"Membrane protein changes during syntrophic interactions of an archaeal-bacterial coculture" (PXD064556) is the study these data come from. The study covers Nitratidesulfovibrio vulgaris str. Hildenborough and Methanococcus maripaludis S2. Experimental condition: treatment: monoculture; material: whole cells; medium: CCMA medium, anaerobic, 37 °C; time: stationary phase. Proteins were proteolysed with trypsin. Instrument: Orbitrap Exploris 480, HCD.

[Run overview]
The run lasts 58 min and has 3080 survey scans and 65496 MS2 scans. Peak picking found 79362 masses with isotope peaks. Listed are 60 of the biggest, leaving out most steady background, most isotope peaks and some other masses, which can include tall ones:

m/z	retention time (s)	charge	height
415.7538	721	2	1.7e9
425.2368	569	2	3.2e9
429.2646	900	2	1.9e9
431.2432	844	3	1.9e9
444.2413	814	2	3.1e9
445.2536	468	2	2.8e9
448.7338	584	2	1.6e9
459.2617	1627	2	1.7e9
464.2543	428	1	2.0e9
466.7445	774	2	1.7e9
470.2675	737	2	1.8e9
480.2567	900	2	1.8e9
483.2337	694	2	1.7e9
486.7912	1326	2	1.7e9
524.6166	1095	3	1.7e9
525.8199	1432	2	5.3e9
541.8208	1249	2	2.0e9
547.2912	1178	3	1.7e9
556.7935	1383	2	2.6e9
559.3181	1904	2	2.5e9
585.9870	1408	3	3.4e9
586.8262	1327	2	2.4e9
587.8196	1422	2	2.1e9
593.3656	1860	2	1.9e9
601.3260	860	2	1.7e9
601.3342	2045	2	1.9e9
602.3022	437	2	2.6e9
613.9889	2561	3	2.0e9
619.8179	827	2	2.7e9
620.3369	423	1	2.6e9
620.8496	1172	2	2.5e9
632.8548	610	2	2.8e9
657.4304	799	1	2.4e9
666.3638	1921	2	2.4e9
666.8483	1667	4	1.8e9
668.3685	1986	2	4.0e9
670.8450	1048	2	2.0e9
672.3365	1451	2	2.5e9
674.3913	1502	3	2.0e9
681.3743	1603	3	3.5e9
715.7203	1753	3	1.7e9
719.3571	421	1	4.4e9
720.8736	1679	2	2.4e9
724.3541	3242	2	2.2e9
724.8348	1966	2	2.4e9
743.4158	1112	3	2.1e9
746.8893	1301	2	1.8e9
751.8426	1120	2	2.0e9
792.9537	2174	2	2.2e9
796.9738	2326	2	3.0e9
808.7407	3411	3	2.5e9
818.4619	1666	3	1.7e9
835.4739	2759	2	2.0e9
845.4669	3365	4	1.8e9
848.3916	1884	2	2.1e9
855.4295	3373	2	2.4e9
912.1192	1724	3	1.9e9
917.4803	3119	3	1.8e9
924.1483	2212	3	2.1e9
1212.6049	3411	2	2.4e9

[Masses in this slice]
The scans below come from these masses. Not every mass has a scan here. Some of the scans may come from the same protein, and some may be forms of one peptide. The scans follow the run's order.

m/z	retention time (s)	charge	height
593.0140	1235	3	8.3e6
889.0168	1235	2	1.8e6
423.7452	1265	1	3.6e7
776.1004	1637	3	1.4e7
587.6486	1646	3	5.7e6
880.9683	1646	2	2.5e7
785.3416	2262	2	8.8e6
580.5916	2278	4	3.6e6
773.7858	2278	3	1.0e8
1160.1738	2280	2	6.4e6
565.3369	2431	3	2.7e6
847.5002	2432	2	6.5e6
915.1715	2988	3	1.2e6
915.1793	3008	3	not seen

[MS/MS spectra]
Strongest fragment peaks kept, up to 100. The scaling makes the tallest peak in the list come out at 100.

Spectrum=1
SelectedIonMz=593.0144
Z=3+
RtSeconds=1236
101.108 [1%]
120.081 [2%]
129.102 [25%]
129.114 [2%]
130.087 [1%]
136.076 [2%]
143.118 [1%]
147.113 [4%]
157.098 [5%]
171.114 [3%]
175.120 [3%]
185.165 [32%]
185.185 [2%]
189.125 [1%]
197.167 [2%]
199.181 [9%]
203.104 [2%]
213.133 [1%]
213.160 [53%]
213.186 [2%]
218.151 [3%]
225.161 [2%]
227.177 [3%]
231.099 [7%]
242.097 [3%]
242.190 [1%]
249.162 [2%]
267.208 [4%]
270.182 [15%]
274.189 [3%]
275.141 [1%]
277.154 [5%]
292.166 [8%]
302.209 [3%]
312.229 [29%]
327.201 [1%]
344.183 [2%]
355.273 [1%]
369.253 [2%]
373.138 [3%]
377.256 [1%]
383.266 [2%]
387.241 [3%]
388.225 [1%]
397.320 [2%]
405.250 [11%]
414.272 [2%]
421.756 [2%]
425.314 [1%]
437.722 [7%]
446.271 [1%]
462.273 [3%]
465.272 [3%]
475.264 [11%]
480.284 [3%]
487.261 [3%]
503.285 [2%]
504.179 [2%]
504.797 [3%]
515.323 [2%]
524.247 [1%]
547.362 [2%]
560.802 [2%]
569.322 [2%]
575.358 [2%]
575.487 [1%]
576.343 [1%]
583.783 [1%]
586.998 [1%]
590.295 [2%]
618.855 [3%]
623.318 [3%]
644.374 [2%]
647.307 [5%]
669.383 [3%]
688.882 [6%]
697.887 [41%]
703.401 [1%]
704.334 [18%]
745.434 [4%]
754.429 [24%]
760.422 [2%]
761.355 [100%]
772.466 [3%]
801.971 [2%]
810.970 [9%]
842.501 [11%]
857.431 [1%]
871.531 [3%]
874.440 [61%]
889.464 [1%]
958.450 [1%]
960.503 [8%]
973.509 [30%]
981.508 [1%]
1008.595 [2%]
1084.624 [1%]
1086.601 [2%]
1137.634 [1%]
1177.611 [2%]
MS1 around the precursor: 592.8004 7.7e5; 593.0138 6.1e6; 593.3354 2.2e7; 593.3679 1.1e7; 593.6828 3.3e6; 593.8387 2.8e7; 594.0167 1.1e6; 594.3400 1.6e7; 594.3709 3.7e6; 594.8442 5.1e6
Peak labels: 147.113: y1 +K | 218.151: y2 +A | 414.272: y4 +PV | 515.323: y5 +T | 644.374: y6 +E | 772.466: y7 +K | 871.531: y8 +V | 1008.595: y9 +H | 504.797: y9++ | 1137.634: y10 +E | 569.322: y10++ | 618.855: y11++ +V | 669.383: y12++ +T | 697.887: y13++ +G | 754.429: y14++ +L | 810.970: y15++ +L | 157.098: b2 +GV | 270.182: b3 +L | 383.266: b4 +L | 503.285: b10++ | 130.087: y1-NH3 | 249.162: y5-H2O++ | 560.802: y10-NH3++ | 688.882: y13-H2O++ | 745.434: y14-H2O++ | 801.971: y15-H2O++ | 129.102: a2 | 242.190: a3 | 355.273: a4 | 101.108: imm(K)
Peptide matches:
- GVLLGTVEHVKETPVAK - 99%
Protein: Diaminopimelate decarboxylase (lysA, Q6LXZ3)

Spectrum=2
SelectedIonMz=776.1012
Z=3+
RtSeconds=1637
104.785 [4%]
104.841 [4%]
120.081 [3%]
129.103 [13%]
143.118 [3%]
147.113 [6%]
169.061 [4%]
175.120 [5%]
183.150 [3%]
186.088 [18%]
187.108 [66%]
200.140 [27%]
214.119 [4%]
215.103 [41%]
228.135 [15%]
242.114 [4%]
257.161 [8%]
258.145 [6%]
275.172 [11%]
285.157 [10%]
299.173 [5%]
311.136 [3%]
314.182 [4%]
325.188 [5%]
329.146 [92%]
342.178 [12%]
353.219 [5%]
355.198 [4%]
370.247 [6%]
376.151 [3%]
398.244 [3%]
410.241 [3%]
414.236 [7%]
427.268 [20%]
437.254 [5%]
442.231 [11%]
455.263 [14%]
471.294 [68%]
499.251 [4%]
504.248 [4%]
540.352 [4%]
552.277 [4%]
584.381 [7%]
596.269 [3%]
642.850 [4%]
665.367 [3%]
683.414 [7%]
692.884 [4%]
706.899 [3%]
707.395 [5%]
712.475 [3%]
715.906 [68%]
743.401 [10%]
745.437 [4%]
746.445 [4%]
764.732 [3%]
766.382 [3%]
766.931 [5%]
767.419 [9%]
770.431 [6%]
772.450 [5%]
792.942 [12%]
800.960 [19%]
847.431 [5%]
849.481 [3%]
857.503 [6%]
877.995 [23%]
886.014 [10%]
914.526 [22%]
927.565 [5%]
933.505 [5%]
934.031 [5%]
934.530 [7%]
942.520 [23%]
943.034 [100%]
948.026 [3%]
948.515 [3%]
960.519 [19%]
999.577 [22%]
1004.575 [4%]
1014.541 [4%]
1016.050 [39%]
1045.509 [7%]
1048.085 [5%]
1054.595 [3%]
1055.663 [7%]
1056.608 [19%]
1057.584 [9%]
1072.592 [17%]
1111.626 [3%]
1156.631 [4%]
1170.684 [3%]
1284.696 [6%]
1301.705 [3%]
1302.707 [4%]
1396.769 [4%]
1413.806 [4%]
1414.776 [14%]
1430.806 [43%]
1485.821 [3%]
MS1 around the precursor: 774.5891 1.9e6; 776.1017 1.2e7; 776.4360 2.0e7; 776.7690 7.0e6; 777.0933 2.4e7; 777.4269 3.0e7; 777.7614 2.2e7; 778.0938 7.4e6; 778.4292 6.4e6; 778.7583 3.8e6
Peak labels: 147.113: y1 +K | 275.172: y2 +Q | 471.294: y4 +PV | 584.381: y5 +I | 712.475: y6 +K | 927.565: y8 +NT | 1055.663: y9 +K | 1170.684: y10 +D | 1430.806: y12 +PY | 715.906: y12++ | 772.450: y13++ +I | 800.960: y14++ +G | 857.503: y15++ +L | 886.014: y16++ +G | 914.526: y17++ +G | 943.034: y18++ +G | 999.577: y19++ +L | 1056.608: y20++ +N | 215.103: b2 +DV | 329.146: b3 +N | 442.231: b4 +L | 499.251: b5 +G | 129.103: y1-H2O | 257.161: y2-H2O | 258.145: y2-NH3 | 706.899: y12-H2O++ | 707.395: y12-NH3++ | 934.031: y18-H2O++ | 934.530: y18-NH3++ | 1048.085: y20-NH3++ | 311.136: b3-H2O | 596.269: b7-NH3 | 766.382: b9-NH3 | 187.108: a2 | 414.236: a4 | 770.431: parent-NH3+++ | 200.140: internal NL-CO | 214.119: internal VN | 228.135: internal NL | 285.157: internal NLG | 325.188: internal PVQ | 342.178: internal NLGG | 376.151: internal PYD | 504.248: internal PYDK
Peptide matches:
- DVNLGGGLGIPYDKNTKIPVQK - 99%
Protein: Diaminopimelate decarboxylase (lysA, Q6LXZ3)

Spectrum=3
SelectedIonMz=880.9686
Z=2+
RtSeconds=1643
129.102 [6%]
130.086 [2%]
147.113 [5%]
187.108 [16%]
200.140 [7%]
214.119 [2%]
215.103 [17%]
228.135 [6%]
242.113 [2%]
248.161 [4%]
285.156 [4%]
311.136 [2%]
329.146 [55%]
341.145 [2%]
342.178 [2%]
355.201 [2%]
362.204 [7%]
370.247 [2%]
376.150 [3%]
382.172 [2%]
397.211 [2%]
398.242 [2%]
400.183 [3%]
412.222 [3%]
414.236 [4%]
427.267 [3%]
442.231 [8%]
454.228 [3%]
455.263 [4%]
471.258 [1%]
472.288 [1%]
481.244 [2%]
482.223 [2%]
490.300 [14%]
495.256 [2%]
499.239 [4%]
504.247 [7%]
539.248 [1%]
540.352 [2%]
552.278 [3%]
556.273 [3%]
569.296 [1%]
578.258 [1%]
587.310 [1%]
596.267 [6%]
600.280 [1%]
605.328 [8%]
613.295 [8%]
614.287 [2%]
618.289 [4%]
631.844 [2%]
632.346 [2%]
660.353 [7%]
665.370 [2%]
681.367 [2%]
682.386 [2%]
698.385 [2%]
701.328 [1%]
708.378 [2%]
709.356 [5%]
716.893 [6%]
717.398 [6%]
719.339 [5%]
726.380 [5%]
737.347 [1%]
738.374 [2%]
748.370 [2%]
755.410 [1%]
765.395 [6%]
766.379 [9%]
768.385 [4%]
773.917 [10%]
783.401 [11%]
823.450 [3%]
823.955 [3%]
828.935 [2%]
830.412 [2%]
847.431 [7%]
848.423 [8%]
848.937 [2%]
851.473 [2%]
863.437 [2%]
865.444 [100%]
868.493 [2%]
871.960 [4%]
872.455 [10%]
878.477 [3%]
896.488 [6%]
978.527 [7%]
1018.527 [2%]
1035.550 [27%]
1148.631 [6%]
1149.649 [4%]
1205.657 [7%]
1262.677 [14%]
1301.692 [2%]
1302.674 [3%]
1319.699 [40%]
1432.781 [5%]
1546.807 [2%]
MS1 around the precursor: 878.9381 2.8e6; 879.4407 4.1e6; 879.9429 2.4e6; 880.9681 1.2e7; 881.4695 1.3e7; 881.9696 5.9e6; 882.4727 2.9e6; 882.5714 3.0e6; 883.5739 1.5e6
Against scan 2, this peptide measures about 565.36 Da lighter. Recurring here: scan 2's b2, b3, b4 and y1. Moved by the same mass, divided by the ion's charge: that scan's y8 to 362.204 (y3 here), y9 to 490.300 (y4 here), y10 to 605.328 (y5 here), y12 to 865.444 (y7 here), y17++ to 631.844 (y12++ here).
Peak labels: 147.113: y1 +K | 248.161: y2 +T | 362.204: y3 +N | 490.300: y4 +K | 605.328: y5 +D | 768.385: y6 +Y | 865.444: y7 +P | 978.527: y8 +I | 1035.550: y9 +G | 1148.631: y10 +L | 1205.657: y11 +G | 1262.677: y12 +G | 631.844: y12++ | 1319.699: y13 +G | 660.353: y13++ | 1432.781: y14 +L | 716.893: y14++ | 773.917: y15++ +N | 823.450: y16++ +V | 215.103: b2 +DV | 329.146: b3 +N | 442.231: b4 +L | 556.273: b6 +GG | 613.295: b7 +G | 726.380: b8 +L | 783.401: b9 +G | 896.488: b10 +I | 129.102: y1-H2O | 130.086: y1-NH3 | 472.288: y4-H2O | 847.431: y7-H2O | 848.423: y7-NH3 | 1018.527: y9-NH3 | 1301.692: y13-H2O | 1302.674: y13-NH3 | 311.136: b3-H2O | 481.244: b5-H2O | 482.223: b5-NH3 | 539.248: b6-NH3 | 596.267: b7-NH3 | 709.356: b8-NH3 | 765.395: b9-H2O | 766.379: b9-NH3 | 878.477: b10-H2O | 187.108: a2 | 414.236: a4 | 698.385: a8 | 755.410: a9 | 868.493: a10 | 871.960: parent-H2O++ | 872.455: parent-NH3++ | 200.140: internal NL-CO | 214.119: internal VN | 228.135: internal NL | 285.156: internal NLG | 342.178: internal NLGG | 376.150: internal PYD | 504.247: internal PYDK | 618.289: internal PYDKN | 719.339: internal PYDKNT | 632.346: y12++ isotope | 717.398: y14++ isotope | 823.955: y16++ isotope
Peptide matches:
- DVNLGGGLGIPYDKNTK - 99%
Protein: Diaminopimelate decarboxylase (lysA, Q6LXZ3)

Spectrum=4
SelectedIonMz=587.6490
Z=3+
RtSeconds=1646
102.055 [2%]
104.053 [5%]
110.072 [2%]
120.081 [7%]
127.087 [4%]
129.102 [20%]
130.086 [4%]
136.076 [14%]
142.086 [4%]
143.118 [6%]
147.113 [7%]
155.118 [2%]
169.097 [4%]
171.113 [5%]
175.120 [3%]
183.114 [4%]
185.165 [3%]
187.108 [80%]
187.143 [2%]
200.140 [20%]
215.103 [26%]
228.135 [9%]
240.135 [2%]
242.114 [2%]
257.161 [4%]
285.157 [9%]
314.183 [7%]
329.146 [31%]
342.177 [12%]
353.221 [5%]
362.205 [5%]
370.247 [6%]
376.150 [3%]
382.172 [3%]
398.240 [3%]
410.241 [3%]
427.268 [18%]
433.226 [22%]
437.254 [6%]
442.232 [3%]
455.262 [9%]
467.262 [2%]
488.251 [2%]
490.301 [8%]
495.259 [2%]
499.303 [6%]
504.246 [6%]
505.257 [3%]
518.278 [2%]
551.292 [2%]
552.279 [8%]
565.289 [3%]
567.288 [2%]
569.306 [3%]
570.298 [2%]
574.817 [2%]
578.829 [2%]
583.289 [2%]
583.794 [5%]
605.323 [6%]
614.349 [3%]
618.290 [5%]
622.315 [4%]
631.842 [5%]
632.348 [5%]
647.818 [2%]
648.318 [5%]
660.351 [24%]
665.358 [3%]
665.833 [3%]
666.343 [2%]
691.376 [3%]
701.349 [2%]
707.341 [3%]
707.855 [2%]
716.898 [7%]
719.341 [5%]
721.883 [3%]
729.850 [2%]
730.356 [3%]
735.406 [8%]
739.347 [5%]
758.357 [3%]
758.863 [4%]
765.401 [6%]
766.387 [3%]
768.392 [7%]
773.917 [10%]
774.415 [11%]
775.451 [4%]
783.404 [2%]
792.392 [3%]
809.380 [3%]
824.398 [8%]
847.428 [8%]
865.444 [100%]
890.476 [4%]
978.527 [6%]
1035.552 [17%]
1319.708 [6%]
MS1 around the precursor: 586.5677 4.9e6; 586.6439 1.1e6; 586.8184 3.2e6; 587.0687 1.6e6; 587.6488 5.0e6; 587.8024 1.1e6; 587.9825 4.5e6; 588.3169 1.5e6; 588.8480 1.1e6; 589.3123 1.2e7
The same neutral mass as scan 3, in a different charge state and at about the same time. Shared peaks include scan 3's y7, y8, y9, y12++, y13, y13++, y14++ and y15++.
Peak labels: 147.113: y1 +K | 362.205: y3 +NT | 490.301: y4 +K | 605.323: y5 +D | 768.392: y6 +Y | 865.444: y7 +P | 433.226: y7++ | 978.527: y8 +I | 1035.552: y9 +G | 518.278: y9++ | 574.817: y10++ +L | 631.842: y12++ +GG | 1319.708: y13 +G | 660.351: y13++ | 716.898: y14++ +L | 773.917: y15++ +N | 215.103: b2 +DV | 329.146: b3 +N | 442.232: b4 +L | 783.404: b9 | 129.102: y1-H2O | 130.086: y1-NH3 | 847.428: y7-H2O | 765.401: b9-H2O | 187.108: a2 | 143.118: internal LG-CO | 171.113: internal LG | 200.140: internal NL-CO | 228.135: internal NL | 285.157: internal NLG | 342.177: internal NLGG | 376.150: internal PYD | 504.246: internal PYDK | 618.290: internal PYDKN | 719.341: internal PYDKNT | 136.076: imm(Y) | 632.348: y12++ isotope | 774.415: y15++ isotope
Peptide matches:
- DVNLGGGLGIPYDKNTK - 99%
Protein: Diaminopimelate decarboxylase (lysA, Q6LXZ3)

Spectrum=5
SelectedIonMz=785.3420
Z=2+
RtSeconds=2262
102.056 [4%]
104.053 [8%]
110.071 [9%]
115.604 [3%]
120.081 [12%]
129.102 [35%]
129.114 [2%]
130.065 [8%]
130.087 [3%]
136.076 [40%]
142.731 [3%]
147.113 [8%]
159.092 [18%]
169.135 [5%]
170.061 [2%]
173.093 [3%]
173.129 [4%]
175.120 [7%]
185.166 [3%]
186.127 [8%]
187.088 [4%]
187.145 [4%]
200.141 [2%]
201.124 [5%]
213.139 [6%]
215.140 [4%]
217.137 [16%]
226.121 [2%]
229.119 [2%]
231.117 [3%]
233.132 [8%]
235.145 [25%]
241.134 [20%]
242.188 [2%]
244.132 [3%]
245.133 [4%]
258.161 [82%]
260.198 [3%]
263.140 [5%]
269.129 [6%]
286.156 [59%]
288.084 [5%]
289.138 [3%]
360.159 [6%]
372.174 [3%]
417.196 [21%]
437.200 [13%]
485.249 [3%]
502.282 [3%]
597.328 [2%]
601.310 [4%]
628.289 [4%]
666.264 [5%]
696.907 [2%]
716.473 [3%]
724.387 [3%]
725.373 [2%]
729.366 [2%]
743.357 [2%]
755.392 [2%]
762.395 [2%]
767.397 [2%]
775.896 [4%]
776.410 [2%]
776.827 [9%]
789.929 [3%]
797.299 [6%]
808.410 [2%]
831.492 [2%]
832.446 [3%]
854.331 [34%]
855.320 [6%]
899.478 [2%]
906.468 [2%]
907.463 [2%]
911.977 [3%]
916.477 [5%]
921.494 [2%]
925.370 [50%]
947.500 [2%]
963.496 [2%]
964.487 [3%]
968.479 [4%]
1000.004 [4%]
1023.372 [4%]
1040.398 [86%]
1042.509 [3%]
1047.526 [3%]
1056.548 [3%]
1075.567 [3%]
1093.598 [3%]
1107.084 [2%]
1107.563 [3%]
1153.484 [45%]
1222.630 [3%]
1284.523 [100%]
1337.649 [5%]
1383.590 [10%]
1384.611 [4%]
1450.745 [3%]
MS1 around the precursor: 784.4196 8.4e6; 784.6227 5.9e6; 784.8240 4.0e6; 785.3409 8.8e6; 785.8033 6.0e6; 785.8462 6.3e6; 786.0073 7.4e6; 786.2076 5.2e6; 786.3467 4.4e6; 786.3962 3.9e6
Peak labels: 175.120: y1 +R | 437.200: y3 +MM | 854.331: y7 | 925.370: y8 +A | 1040.398: y9 +D | 1153.484: y10 +I | 1284.523: y11 +M | 1383.590: y12 +V | 286.156: b2 +WV | 417.196: b3 +M | 1023.372: y9-NH3 | 258.161: a2 | 776.827: parent-NH3++ | 201.124: internal ID-CO | 217.137: internal MI-CO | 229.119: internal ID | 231.117: internal VM | 245.133: internal MI | 360.159: internal MID | 104.053: imm(M) | 129.114: imm(R) | 159.092: imm(W)
Peptide matches:
- WVMIDAGMNDMMR - 99%
Protein: Diaminopimelate decarboxylase (lysA, Q6LXZ3)

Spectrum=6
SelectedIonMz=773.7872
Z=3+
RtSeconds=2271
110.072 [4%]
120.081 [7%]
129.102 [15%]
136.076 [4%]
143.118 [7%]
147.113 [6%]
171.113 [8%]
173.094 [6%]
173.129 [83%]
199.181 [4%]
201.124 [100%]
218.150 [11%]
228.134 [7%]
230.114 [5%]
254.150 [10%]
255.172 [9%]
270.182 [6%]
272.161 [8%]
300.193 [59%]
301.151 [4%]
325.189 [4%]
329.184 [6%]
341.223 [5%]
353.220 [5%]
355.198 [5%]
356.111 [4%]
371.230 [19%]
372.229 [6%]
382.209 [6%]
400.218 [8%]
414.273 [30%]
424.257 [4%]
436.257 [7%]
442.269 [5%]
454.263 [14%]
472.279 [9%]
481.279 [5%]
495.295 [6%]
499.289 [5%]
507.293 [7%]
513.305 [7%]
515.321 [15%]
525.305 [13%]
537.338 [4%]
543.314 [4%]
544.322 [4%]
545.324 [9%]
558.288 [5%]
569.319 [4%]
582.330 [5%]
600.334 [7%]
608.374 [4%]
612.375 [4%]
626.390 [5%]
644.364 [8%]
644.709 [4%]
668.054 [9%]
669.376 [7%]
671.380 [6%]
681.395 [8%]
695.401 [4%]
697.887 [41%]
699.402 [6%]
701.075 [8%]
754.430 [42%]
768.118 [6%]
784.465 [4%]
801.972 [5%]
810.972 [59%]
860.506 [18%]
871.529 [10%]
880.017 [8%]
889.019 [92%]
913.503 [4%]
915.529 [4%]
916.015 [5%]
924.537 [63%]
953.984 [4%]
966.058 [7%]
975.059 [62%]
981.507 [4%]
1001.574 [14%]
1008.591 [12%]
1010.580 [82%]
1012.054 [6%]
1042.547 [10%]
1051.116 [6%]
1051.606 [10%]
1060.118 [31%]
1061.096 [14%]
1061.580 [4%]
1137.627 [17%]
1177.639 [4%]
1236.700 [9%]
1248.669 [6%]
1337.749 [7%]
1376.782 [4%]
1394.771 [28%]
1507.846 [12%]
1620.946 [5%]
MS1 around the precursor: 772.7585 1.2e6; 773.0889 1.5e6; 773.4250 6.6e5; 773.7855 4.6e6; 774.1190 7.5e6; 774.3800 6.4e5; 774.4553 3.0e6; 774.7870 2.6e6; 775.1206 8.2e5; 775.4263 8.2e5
Relative to scan 1, the neutral mass is about 542.32 Da heavier. The peaks in common include scan 1's y8, y9, y10, y10++, y12++, y13++, y14++ and y15++. Shifted by that mass: scan 1's b2 to 699.402 (b8 here).
Peak labels: 147.113: y1 +K | 218.150: y2 +A | 414.273: y4 +PV | 515.321: y5 +T | 644.364: y6 +E | 871.529: y8 +VK | 1008.591: y9 +H | 1137.627: y10 +E | 569.319: y10++ | 1236.700: y11 +V | 1337.749: y12 +T | 669.376: y12++ | 1394.771: y13 +G | 697.887: y13++ | 1507.846: y14 +L | 754.430: y14++ | 1620.946: y15 +L | 810.972: y15++ | 860.506: y16++ +V | 889.019: y17++ +G | 924.537: y18++ +A | 975.059: y19++ +T | 1010.580: y20++ +A | 1060.118: y21++ +V | 201.124: b2 +SL | 300.193: b3 +V | 371.230: b4 +A | 472.279: b5 +T | 543.314: b6 +A | 600.334: b7 +G | 699.402: b8 +V | 1051.606: b21++ | 129.102: y1-H2O | 801.972: y15-H2O++ | 880.017: y17-H2O++ | 915.529: y18-H2O++ | 916.015: y18-NH3++ | 966.058: y19-H2O++ | 1001.574: y20-H2O++ | 1051.116: y21-H2O++ | 353.220: b4-H2O | 454.263: b5-H2O | 525.305: b6-H2O | 582.330: b7-H2O | 681.395: b8-H2O | 173.129: a2 | 143.118: internal VA-CO | 171.113: internal VA | 173.094: internal AT | 228.134: internal AGV | 230.114: internal TAG | 254.150: internal VAT-H2O | 270.182: internal GVL | 272.161: internal VAT | 301.151: internal ATAG | 329.184: internal TAGV | 110.072: imm(H)
Peptide matches:
- SLVATAGVLLGTVEHVKETPVAK - 99%
Protein: Diaminopimelate decarboxylase (lysA, Q6LXZ3)

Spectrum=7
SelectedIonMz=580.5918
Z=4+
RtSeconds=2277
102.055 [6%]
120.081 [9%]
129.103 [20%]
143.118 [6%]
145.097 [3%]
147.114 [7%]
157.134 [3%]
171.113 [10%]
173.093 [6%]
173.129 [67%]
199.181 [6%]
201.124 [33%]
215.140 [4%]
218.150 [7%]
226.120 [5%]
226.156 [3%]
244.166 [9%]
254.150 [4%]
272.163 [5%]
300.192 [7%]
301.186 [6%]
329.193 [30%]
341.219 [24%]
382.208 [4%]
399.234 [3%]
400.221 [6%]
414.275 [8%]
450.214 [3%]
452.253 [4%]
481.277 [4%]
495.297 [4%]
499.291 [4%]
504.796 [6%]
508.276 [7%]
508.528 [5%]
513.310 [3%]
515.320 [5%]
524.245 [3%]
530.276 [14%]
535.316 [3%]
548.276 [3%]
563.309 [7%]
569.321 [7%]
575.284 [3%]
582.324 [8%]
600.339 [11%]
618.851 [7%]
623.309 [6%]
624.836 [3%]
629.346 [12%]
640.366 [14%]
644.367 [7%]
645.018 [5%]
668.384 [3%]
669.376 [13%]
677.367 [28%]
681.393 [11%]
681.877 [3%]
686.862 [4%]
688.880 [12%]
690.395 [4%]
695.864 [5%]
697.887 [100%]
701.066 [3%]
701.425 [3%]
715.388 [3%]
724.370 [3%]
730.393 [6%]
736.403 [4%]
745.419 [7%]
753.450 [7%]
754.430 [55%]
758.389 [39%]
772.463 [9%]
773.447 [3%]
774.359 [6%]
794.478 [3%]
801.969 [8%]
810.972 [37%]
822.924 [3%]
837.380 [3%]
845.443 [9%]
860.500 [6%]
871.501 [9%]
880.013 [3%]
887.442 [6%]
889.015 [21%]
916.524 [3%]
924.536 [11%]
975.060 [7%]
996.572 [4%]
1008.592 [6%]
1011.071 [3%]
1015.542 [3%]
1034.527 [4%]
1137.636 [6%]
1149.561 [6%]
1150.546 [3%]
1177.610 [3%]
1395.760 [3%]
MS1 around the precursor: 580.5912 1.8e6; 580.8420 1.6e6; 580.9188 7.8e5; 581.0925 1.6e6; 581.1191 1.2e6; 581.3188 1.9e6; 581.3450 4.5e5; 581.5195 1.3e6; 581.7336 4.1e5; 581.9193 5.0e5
The same neutral mass as scan 6, at another charge and at about the same time. Shared peaks include scan 6's y12++, y13++, y14++, y15++, y16++, y17++, y18++ and y19++.
Peak labels: 147.114: y1 +K | 218.150: y2 +A | 414.275: y4 +PV | 515.320: y5 +T | 644.367: y6 +E | 772.463: y7 +K | 1008.592: y9 +HV | 504.796: y9++ | 1137.636: y10 +E | 569.321: y10++ | 618.851: y11++ +V | 669.376: y12++ +T | 697.887: y13++ +G | 754.430: y14++ +L | 810.972: y15++ +L | 860.500: y16++ +V | 889.015: y17++ +G | 924.536: y18++ +A | 975.060: y19++ +T | 201.124: b2 +SL | 300.192: b3 +V | 600.339: b7 | 668.384: b20+++ | 129.103: y1-H2O | 688.880: y13-H2O++ | 745.419: y14-H2O++ | 801.969: y15-H2O++ | 880.013: y17-H2O++ | 582.324: b7-H2O | 681.393: b8-H2O | 794.478: b9-H2O | 173.129: a2 | 143.118: internal VA-CO | 145.097: internal AT-CO | 171.113: internal VA | 173.093: internal AT | 254.150: internal VAT-H2O | 272.163: internal VAT | 102.055: imm(E)
Peptide matches:
- SLVATAGVLLGTVEHVKETPVAK - 99%
Protein: Diaminopimelate decarboxylase (lysA, Q6LXZ3)
Likely interfering peptide: IREMVELPMRYPELFDKLGIEPPK (5+, m/z 580.92): 244.166: y2 | 341.219: y3 | 399.234: b3 | 530.276: b4 | 629.346: b5 | 640.366: y6 | 753.450: y7 | 758.389: b6 | 996.572: y9

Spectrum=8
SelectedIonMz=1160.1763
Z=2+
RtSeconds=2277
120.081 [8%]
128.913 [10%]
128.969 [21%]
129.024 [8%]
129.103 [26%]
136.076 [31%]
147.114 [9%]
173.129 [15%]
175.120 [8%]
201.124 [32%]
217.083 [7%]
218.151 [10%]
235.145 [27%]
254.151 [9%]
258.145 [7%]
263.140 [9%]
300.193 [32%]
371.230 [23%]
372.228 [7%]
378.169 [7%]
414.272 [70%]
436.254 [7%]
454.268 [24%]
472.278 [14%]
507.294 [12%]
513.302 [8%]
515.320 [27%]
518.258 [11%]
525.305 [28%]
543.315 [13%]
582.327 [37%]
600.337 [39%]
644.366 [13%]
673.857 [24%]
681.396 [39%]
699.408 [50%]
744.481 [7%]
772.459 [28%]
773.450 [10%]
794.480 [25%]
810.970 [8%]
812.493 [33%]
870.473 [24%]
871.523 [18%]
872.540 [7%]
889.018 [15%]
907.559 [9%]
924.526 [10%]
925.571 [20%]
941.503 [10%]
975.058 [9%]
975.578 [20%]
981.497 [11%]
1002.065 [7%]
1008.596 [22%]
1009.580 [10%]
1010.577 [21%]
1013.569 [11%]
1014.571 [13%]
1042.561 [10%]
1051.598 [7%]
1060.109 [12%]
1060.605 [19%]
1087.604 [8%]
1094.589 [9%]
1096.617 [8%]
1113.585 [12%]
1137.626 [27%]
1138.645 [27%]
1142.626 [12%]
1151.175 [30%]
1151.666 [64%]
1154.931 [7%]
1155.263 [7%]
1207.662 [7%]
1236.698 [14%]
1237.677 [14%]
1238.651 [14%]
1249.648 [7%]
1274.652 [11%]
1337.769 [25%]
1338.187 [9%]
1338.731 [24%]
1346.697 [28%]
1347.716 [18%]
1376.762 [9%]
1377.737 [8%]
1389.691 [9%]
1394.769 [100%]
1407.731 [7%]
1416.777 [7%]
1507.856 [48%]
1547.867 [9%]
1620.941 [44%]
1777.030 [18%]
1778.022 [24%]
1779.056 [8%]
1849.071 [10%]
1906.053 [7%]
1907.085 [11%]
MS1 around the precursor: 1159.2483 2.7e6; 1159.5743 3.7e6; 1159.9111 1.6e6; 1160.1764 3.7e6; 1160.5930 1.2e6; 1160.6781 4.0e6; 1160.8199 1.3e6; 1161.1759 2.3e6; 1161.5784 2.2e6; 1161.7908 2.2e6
Same neutral mass as scan 7, in a different charge state and at about the same time. Recurring here: scan 7's y6, y7, y9, y10, y15++, y17++, y18++ and y19++.
Peak labels: 147.114: y1 +K | 218.151: y2 +A | 414.272: y4 +PV | 515.320: y5 +T | 644.366: y6 +E | 772.459: y7 +K | 871.523: y8 +V | 1008.596: y9 +H | 1137.626: y10 +E | 1236.698: y11 +V | 1394.769: y13 +GT | 1507.856: y14 +L | 1620.941: y15 +L | 810.970: y15++ | 1777.030: y17 +GV | 889.018: y17++ | 924.526: y18++ +A | 975.058: y19++ +T | 1010.577: y20++ +A | 1060.109: y21++ +V | 201.124: b2 +SL | 300.193: b3 +V | 371.230: b4 +A | 472.278: b5 +T | 543.315: b6 +A | 600.337: b7 +G | 699.408: b8 +V | 812.493: b9 +L | 925.571: b10 +L | 1547.867: b16 | 1906.053: b19 +KET | 1002.065: b20++ +P | 1051.598: b21++ +V | 129.103: y1-H2O | 1376.762: y13-H2O | 1377.737: y13-NH3 | 454.268: b5-H2O | 525.305: b6-H2O | 582.327: b7-H2O | 681.396: b8-H2O | 794.480: b9-H2O | 907.559: b10-H2O | 173.129: a2 | 1151.175: parent-H2O++ | 1151.666: parent-NH3++ | 258.145: internal KE | 1060.605: y21++ isotope | 1778.022: y17 isotope
Peptide matches:
- SLVATAGVLLGTVEHVKETPVAK - 99%
Protein: Diaminopimelate decarboxylase (lysA, Q6LXZ3)

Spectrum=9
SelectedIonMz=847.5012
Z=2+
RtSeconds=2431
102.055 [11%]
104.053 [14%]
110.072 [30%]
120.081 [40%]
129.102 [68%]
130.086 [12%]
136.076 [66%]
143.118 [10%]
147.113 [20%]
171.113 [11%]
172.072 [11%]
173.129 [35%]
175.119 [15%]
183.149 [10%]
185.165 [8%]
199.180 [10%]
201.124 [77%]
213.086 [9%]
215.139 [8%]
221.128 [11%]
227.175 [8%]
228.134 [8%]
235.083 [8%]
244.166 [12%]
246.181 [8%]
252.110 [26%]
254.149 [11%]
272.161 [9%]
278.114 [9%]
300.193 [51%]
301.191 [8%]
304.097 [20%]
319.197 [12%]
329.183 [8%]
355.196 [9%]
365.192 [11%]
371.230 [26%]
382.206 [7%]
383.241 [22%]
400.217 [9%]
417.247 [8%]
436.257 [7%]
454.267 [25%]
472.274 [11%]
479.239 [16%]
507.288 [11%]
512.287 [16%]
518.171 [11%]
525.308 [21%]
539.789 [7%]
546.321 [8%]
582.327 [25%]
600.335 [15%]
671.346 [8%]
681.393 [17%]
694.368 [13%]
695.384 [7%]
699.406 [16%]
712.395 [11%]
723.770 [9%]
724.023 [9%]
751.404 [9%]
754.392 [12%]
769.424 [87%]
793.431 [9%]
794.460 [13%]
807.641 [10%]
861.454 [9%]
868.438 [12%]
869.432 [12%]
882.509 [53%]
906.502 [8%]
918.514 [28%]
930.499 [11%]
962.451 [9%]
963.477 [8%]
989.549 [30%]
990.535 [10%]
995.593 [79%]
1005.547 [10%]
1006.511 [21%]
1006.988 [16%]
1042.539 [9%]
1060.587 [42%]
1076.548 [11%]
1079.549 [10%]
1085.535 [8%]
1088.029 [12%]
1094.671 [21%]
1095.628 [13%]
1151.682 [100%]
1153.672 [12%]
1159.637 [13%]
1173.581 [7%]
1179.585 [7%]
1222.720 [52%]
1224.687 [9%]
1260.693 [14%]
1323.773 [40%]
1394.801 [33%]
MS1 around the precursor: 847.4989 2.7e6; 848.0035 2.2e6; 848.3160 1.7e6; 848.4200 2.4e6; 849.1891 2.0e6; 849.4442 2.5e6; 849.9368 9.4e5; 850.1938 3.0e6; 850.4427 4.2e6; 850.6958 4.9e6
Compared with scan 8, the neutral mass is about 625.35 Da lighter. Shared peaks include that scan's b2, b3, b4, b5, b7, b8 and y1. Moved by the same mass: that scan's y9 to 383.241 (y3 here), y10 to 512.287 (y4 here), y13 to 769.424 (y7 here), y14 to 882.509 (y8 here), y15 to 995.593 (y9 here).
Peak labels: 147.113: y1 +K | 246.181: y2 +V | 383.241: y3 +H | 512.287: y4 +E | 712.395: y6 +TV | 769.424: y7 +G | 882.509: y8 +L | 995.593: y9 +L | 1094.671: y10 +V | 1151.682: y11 +G | 1222.720: y12 +A | 1323.773: y13 +T | 1394.801: y14 +A | 201.124: b2 +SL | 300.193: b3 +V | 371.230: b4 +A | 472.274: b5 +T | 600.335: b7 +AG | 699.406: b8 +V | 129.102: y1-H2O | 130.086: y1-NH3 | 695.384: y6-NH3 | 751.404: y7-H2O | 454.267: b5-H2O | 525.308: b6-H2O | 582.327: b7-H2O | 681.393: b8-H2O | 173.129: a2 | 143.118: internal VA-CO | 171.113: internal VA | 199.180: internal LL-CO | 227.175: internal LL | 228.134: internal AGV | 254.149: internal VAT-H2O | 272.161: internal VAT | 329.183: internal TAGV | 102.055: imm(E) | 110.072: imm(H)
Peptide matches:
- SLVATAGVLLGTVEHVK - 99%
Protein: Diaminopimelate decarboxylase (lysA, Q6LXZ3)

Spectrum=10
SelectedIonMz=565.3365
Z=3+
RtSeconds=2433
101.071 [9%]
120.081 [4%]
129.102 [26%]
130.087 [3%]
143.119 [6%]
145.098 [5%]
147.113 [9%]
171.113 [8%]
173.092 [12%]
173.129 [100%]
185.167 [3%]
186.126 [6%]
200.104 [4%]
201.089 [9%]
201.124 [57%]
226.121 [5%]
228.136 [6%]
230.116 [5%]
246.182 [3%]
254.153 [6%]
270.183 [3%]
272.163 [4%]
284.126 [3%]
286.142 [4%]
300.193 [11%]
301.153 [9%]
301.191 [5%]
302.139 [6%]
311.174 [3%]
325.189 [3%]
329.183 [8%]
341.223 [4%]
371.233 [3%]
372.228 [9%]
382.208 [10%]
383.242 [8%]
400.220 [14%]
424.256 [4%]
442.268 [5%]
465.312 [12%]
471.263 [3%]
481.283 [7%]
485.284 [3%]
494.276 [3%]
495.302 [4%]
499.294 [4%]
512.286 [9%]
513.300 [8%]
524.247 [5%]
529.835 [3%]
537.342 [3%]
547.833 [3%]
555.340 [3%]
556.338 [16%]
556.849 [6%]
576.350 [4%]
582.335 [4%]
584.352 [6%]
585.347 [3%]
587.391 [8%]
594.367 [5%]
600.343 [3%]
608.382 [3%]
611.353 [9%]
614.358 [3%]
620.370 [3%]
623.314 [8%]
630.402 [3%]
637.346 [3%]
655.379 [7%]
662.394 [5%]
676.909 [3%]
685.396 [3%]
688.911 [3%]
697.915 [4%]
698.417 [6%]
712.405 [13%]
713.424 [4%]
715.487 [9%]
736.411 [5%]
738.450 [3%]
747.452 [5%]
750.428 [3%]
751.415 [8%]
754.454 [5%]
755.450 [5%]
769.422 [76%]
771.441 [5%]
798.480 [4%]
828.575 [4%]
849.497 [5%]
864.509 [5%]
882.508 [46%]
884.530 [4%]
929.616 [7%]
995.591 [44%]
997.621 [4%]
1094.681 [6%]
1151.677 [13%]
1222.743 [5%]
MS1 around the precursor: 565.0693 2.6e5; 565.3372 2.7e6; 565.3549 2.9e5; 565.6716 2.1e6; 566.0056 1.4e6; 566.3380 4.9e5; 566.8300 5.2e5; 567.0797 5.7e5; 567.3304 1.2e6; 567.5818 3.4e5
Same neutral mass as scan 9, in a different charge state and at about the same time. The peaks in common include scan 9's y2, y3, y4, y6, y7, y8, y9 and y11.
Peak labels: 147.113: y1 +K | 246.182: y2 +V | 383.242: y3 +H | 512.286: y4 +E | 611.353: y5 +V | 712.405: y6 +T | 769.422: y7 +G | 882.508: y8 +L | 995.591: y9 +L | 547.833: y10++ +V | 1151.677: y11 +G | 576.350: y11++ | 662.394: y13++ +TA | 697.915: y14++ +A | 747.452: y15++ +V | 201.124: b2 +SL | 300.193: b3 +V | 371.233: b4 +A | 600.343: b7 +TAG | 129.102: y1-H2O | 130.087: y1-NH3 | 494.276: y4-H2O | 751.415: y7-H2O | 864.509: y8-H2O | 688.911: y14-H2O++ | 582.335: b7-H2O | 173.129: a2 | 143.119: internal VA-CO | 145.098: internal AT-CO | 171.113: internal VA | 173.092: internal AT | 228.136: internal AGV | 230.116: internal TAG | 254.153: internal VAT-H2O | 270.183: internal GVL | 272.163: internal VAT | 301.153: internal ATAG | 329.183: internal TAGV | 698.417: y14++ isotope
Peptide matches:
- SLVATAGVLLGTVEHVK - 98%
Protein: Diaminopimelate decarboxylase (lysA, Q6LXZ3)

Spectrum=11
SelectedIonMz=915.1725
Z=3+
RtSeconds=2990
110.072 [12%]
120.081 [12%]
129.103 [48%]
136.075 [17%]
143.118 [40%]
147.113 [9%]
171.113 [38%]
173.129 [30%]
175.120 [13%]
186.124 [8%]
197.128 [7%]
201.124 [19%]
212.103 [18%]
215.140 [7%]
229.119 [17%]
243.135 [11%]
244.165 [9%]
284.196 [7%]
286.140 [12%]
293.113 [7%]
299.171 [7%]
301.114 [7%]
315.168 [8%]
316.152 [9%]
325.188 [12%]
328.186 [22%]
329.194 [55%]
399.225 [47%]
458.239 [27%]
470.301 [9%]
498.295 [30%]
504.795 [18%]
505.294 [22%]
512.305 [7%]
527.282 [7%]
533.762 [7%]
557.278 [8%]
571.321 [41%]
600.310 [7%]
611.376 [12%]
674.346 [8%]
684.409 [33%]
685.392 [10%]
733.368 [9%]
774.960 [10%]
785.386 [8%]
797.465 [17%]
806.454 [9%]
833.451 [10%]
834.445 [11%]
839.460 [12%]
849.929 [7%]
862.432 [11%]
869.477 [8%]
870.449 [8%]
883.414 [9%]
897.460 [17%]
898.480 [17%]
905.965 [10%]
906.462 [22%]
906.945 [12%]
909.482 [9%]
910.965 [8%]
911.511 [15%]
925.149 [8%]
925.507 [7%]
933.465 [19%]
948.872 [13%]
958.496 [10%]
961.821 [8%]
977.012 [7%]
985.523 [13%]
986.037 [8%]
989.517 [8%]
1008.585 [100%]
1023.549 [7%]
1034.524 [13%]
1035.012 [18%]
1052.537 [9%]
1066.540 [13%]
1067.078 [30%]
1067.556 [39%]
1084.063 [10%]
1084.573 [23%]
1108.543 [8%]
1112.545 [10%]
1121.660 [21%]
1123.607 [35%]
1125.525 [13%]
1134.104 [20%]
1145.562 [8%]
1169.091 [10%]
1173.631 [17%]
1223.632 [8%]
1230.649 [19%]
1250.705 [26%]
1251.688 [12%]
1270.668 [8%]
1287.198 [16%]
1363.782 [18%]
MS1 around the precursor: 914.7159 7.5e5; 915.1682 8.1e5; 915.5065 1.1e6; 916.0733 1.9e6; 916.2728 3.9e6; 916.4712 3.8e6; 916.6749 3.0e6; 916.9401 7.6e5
Peak labels: 175.120: y1 +R | 329.194: y3 +PG | 458.239: y4 +E | 571.321: y5 +L | 684.409: y6 +I | 1008.585: y9 +PNL | 504.795: y9++ | 1121.660: y10 +L | 1250.705: y11 +E | 1363.782: y12 +I | 774.960: y14++ +GK | 985.523: y17++ +EYE | 1067.078: y18++ +Y | 1123.607: y19++ +I | 1230.649: y21++ +DV | 1287.198: y22++ +L | 171.113: b2 +AV | 284.196: b3 +L | 399.225: b4 +D | 498.295: b5 +V | 611.376: b6 +I | 1066.540: b9 +YEY | 977.012: y17-NH3++ | 143.118: a2 | 470.301: a5 | 909.482: parent-NH3+++ | 186.124: internal GK | 201.124: internal LD-CO | 212.103: internal PN | 215.140: internal IE-CO | 229.119: internal LD | 243.135: internal IE | 293.113: internal YE | 315.168: internal EGK | 325.188: internal LPN | 328.186: internal VLD | 136.075: imm(Y) | 505.294: y9++ isotope
Peptide matches:
- AVLDVIYEYEGKIELPNLILEPGR - 99%
Protein: Diaminopimelate decarboxylase (lysA, Q6LXZ3)

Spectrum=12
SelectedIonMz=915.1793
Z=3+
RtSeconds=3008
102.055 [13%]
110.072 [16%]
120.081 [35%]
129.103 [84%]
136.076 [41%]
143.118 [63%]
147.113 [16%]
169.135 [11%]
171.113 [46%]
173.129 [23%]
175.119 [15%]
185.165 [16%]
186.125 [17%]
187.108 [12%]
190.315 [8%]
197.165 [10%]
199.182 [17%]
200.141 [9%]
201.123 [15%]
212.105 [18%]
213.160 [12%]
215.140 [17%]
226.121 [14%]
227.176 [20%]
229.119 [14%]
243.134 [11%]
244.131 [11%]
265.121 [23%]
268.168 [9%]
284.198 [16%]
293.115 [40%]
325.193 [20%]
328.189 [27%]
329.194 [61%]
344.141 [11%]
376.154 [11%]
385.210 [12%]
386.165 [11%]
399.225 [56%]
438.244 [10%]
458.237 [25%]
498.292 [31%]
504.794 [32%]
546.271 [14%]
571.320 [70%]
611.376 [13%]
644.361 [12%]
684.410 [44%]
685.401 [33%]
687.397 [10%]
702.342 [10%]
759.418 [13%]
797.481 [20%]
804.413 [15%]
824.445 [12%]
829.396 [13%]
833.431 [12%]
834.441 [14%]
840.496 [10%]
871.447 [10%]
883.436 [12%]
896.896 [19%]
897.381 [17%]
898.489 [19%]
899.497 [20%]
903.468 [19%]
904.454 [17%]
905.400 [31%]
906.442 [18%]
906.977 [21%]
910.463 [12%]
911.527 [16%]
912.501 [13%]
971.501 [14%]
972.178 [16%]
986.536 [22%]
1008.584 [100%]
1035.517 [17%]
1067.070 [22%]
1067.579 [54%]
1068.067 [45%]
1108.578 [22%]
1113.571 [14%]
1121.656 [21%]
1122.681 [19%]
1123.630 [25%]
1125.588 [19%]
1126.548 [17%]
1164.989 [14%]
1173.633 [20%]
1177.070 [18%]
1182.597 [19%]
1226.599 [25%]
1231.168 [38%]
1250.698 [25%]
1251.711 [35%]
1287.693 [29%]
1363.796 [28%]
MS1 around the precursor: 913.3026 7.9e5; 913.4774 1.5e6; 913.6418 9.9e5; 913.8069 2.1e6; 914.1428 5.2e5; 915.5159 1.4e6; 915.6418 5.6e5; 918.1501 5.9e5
Same precursor as scan 11 and at about the same time. The peaks in common include that scan's y5, y6, y9, y9++, y10, y11, y12 and y18++.
Peak labels: 175.119: y1 +R | 329.194: y3 +PG | 458.237: y4 +E | 571.320: y5 +L | 684.410: y6 +I | 797.481: y7 +L | 911.527: y8 +N | 1008.584: y9 +P | 504.794: y9++ | 1121.656: y10 +L | 1250.698: y11 +E | 1363.796: y12 +I | 1067.070: y18++ | 171.113: b2 +AV | 284.198: b3 +L | 399.225: b4 +D | 498.292: b5 +V | 611.376: b6 +I | 903.468: b8 +YE | 912.501: y16-NH3++ | 143.118: a2 | 328.189: internal VLD | 102.055: imm(E) | 136.076: imm(Y) | 1067.579: y18++ isotope | 1251.711: y11 isotope
Peptide matches:
- AVLDVIYEYEGKIELPNLILEPGR - 90%
Protein: Diaminopimelate decarboxylase (lysA, Q6LXZ3)

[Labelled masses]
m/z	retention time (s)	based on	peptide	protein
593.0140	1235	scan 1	GVLLGTVEHVKETPVAK	lysA
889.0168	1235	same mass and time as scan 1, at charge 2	GVLLGTVEHVKETPVAK	lysA
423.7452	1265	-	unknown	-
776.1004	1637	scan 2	DVNLGGGLGIPYDKNTKIPVQK	lysA
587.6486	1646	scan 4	DVNLGGGLGIPYDKNTK	lysA
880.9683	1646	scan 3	DVNLGGGLGIPYDKNTK	lysA
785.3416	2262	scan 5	WVMIDAGMNDMMR	lysA
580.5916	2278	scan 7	SLVATAGVLLGTVEHVKETPVAK	lysA
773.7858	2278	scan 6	SLVATAGVLLGTVEHVKETPVAK	lysA
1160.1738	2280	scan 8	SLVATAGVLLGTVEHVKETPVAK	lysA
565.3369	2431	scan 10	SLVATAGVLLGTVEHVK	lysA
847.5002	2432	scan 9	SLVATAGVLLGTVEHVK	lysA
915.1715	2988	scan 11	AVLDVIYEYEGKIELPNLILEPGR	lysA
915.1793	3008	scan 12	AVLDVIYEYEGKIELPNLILEPGR	lysA

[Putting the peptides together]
- Scans 1, 2, 3, 4, 5, 6, 7, 8, 9, 10, 11 and 12: 7 peptides of Diaminopimelate decarboxylase (lysA, Q6LXZ3). These scans cover residues 246-267 and 272-331 of its 436 residues.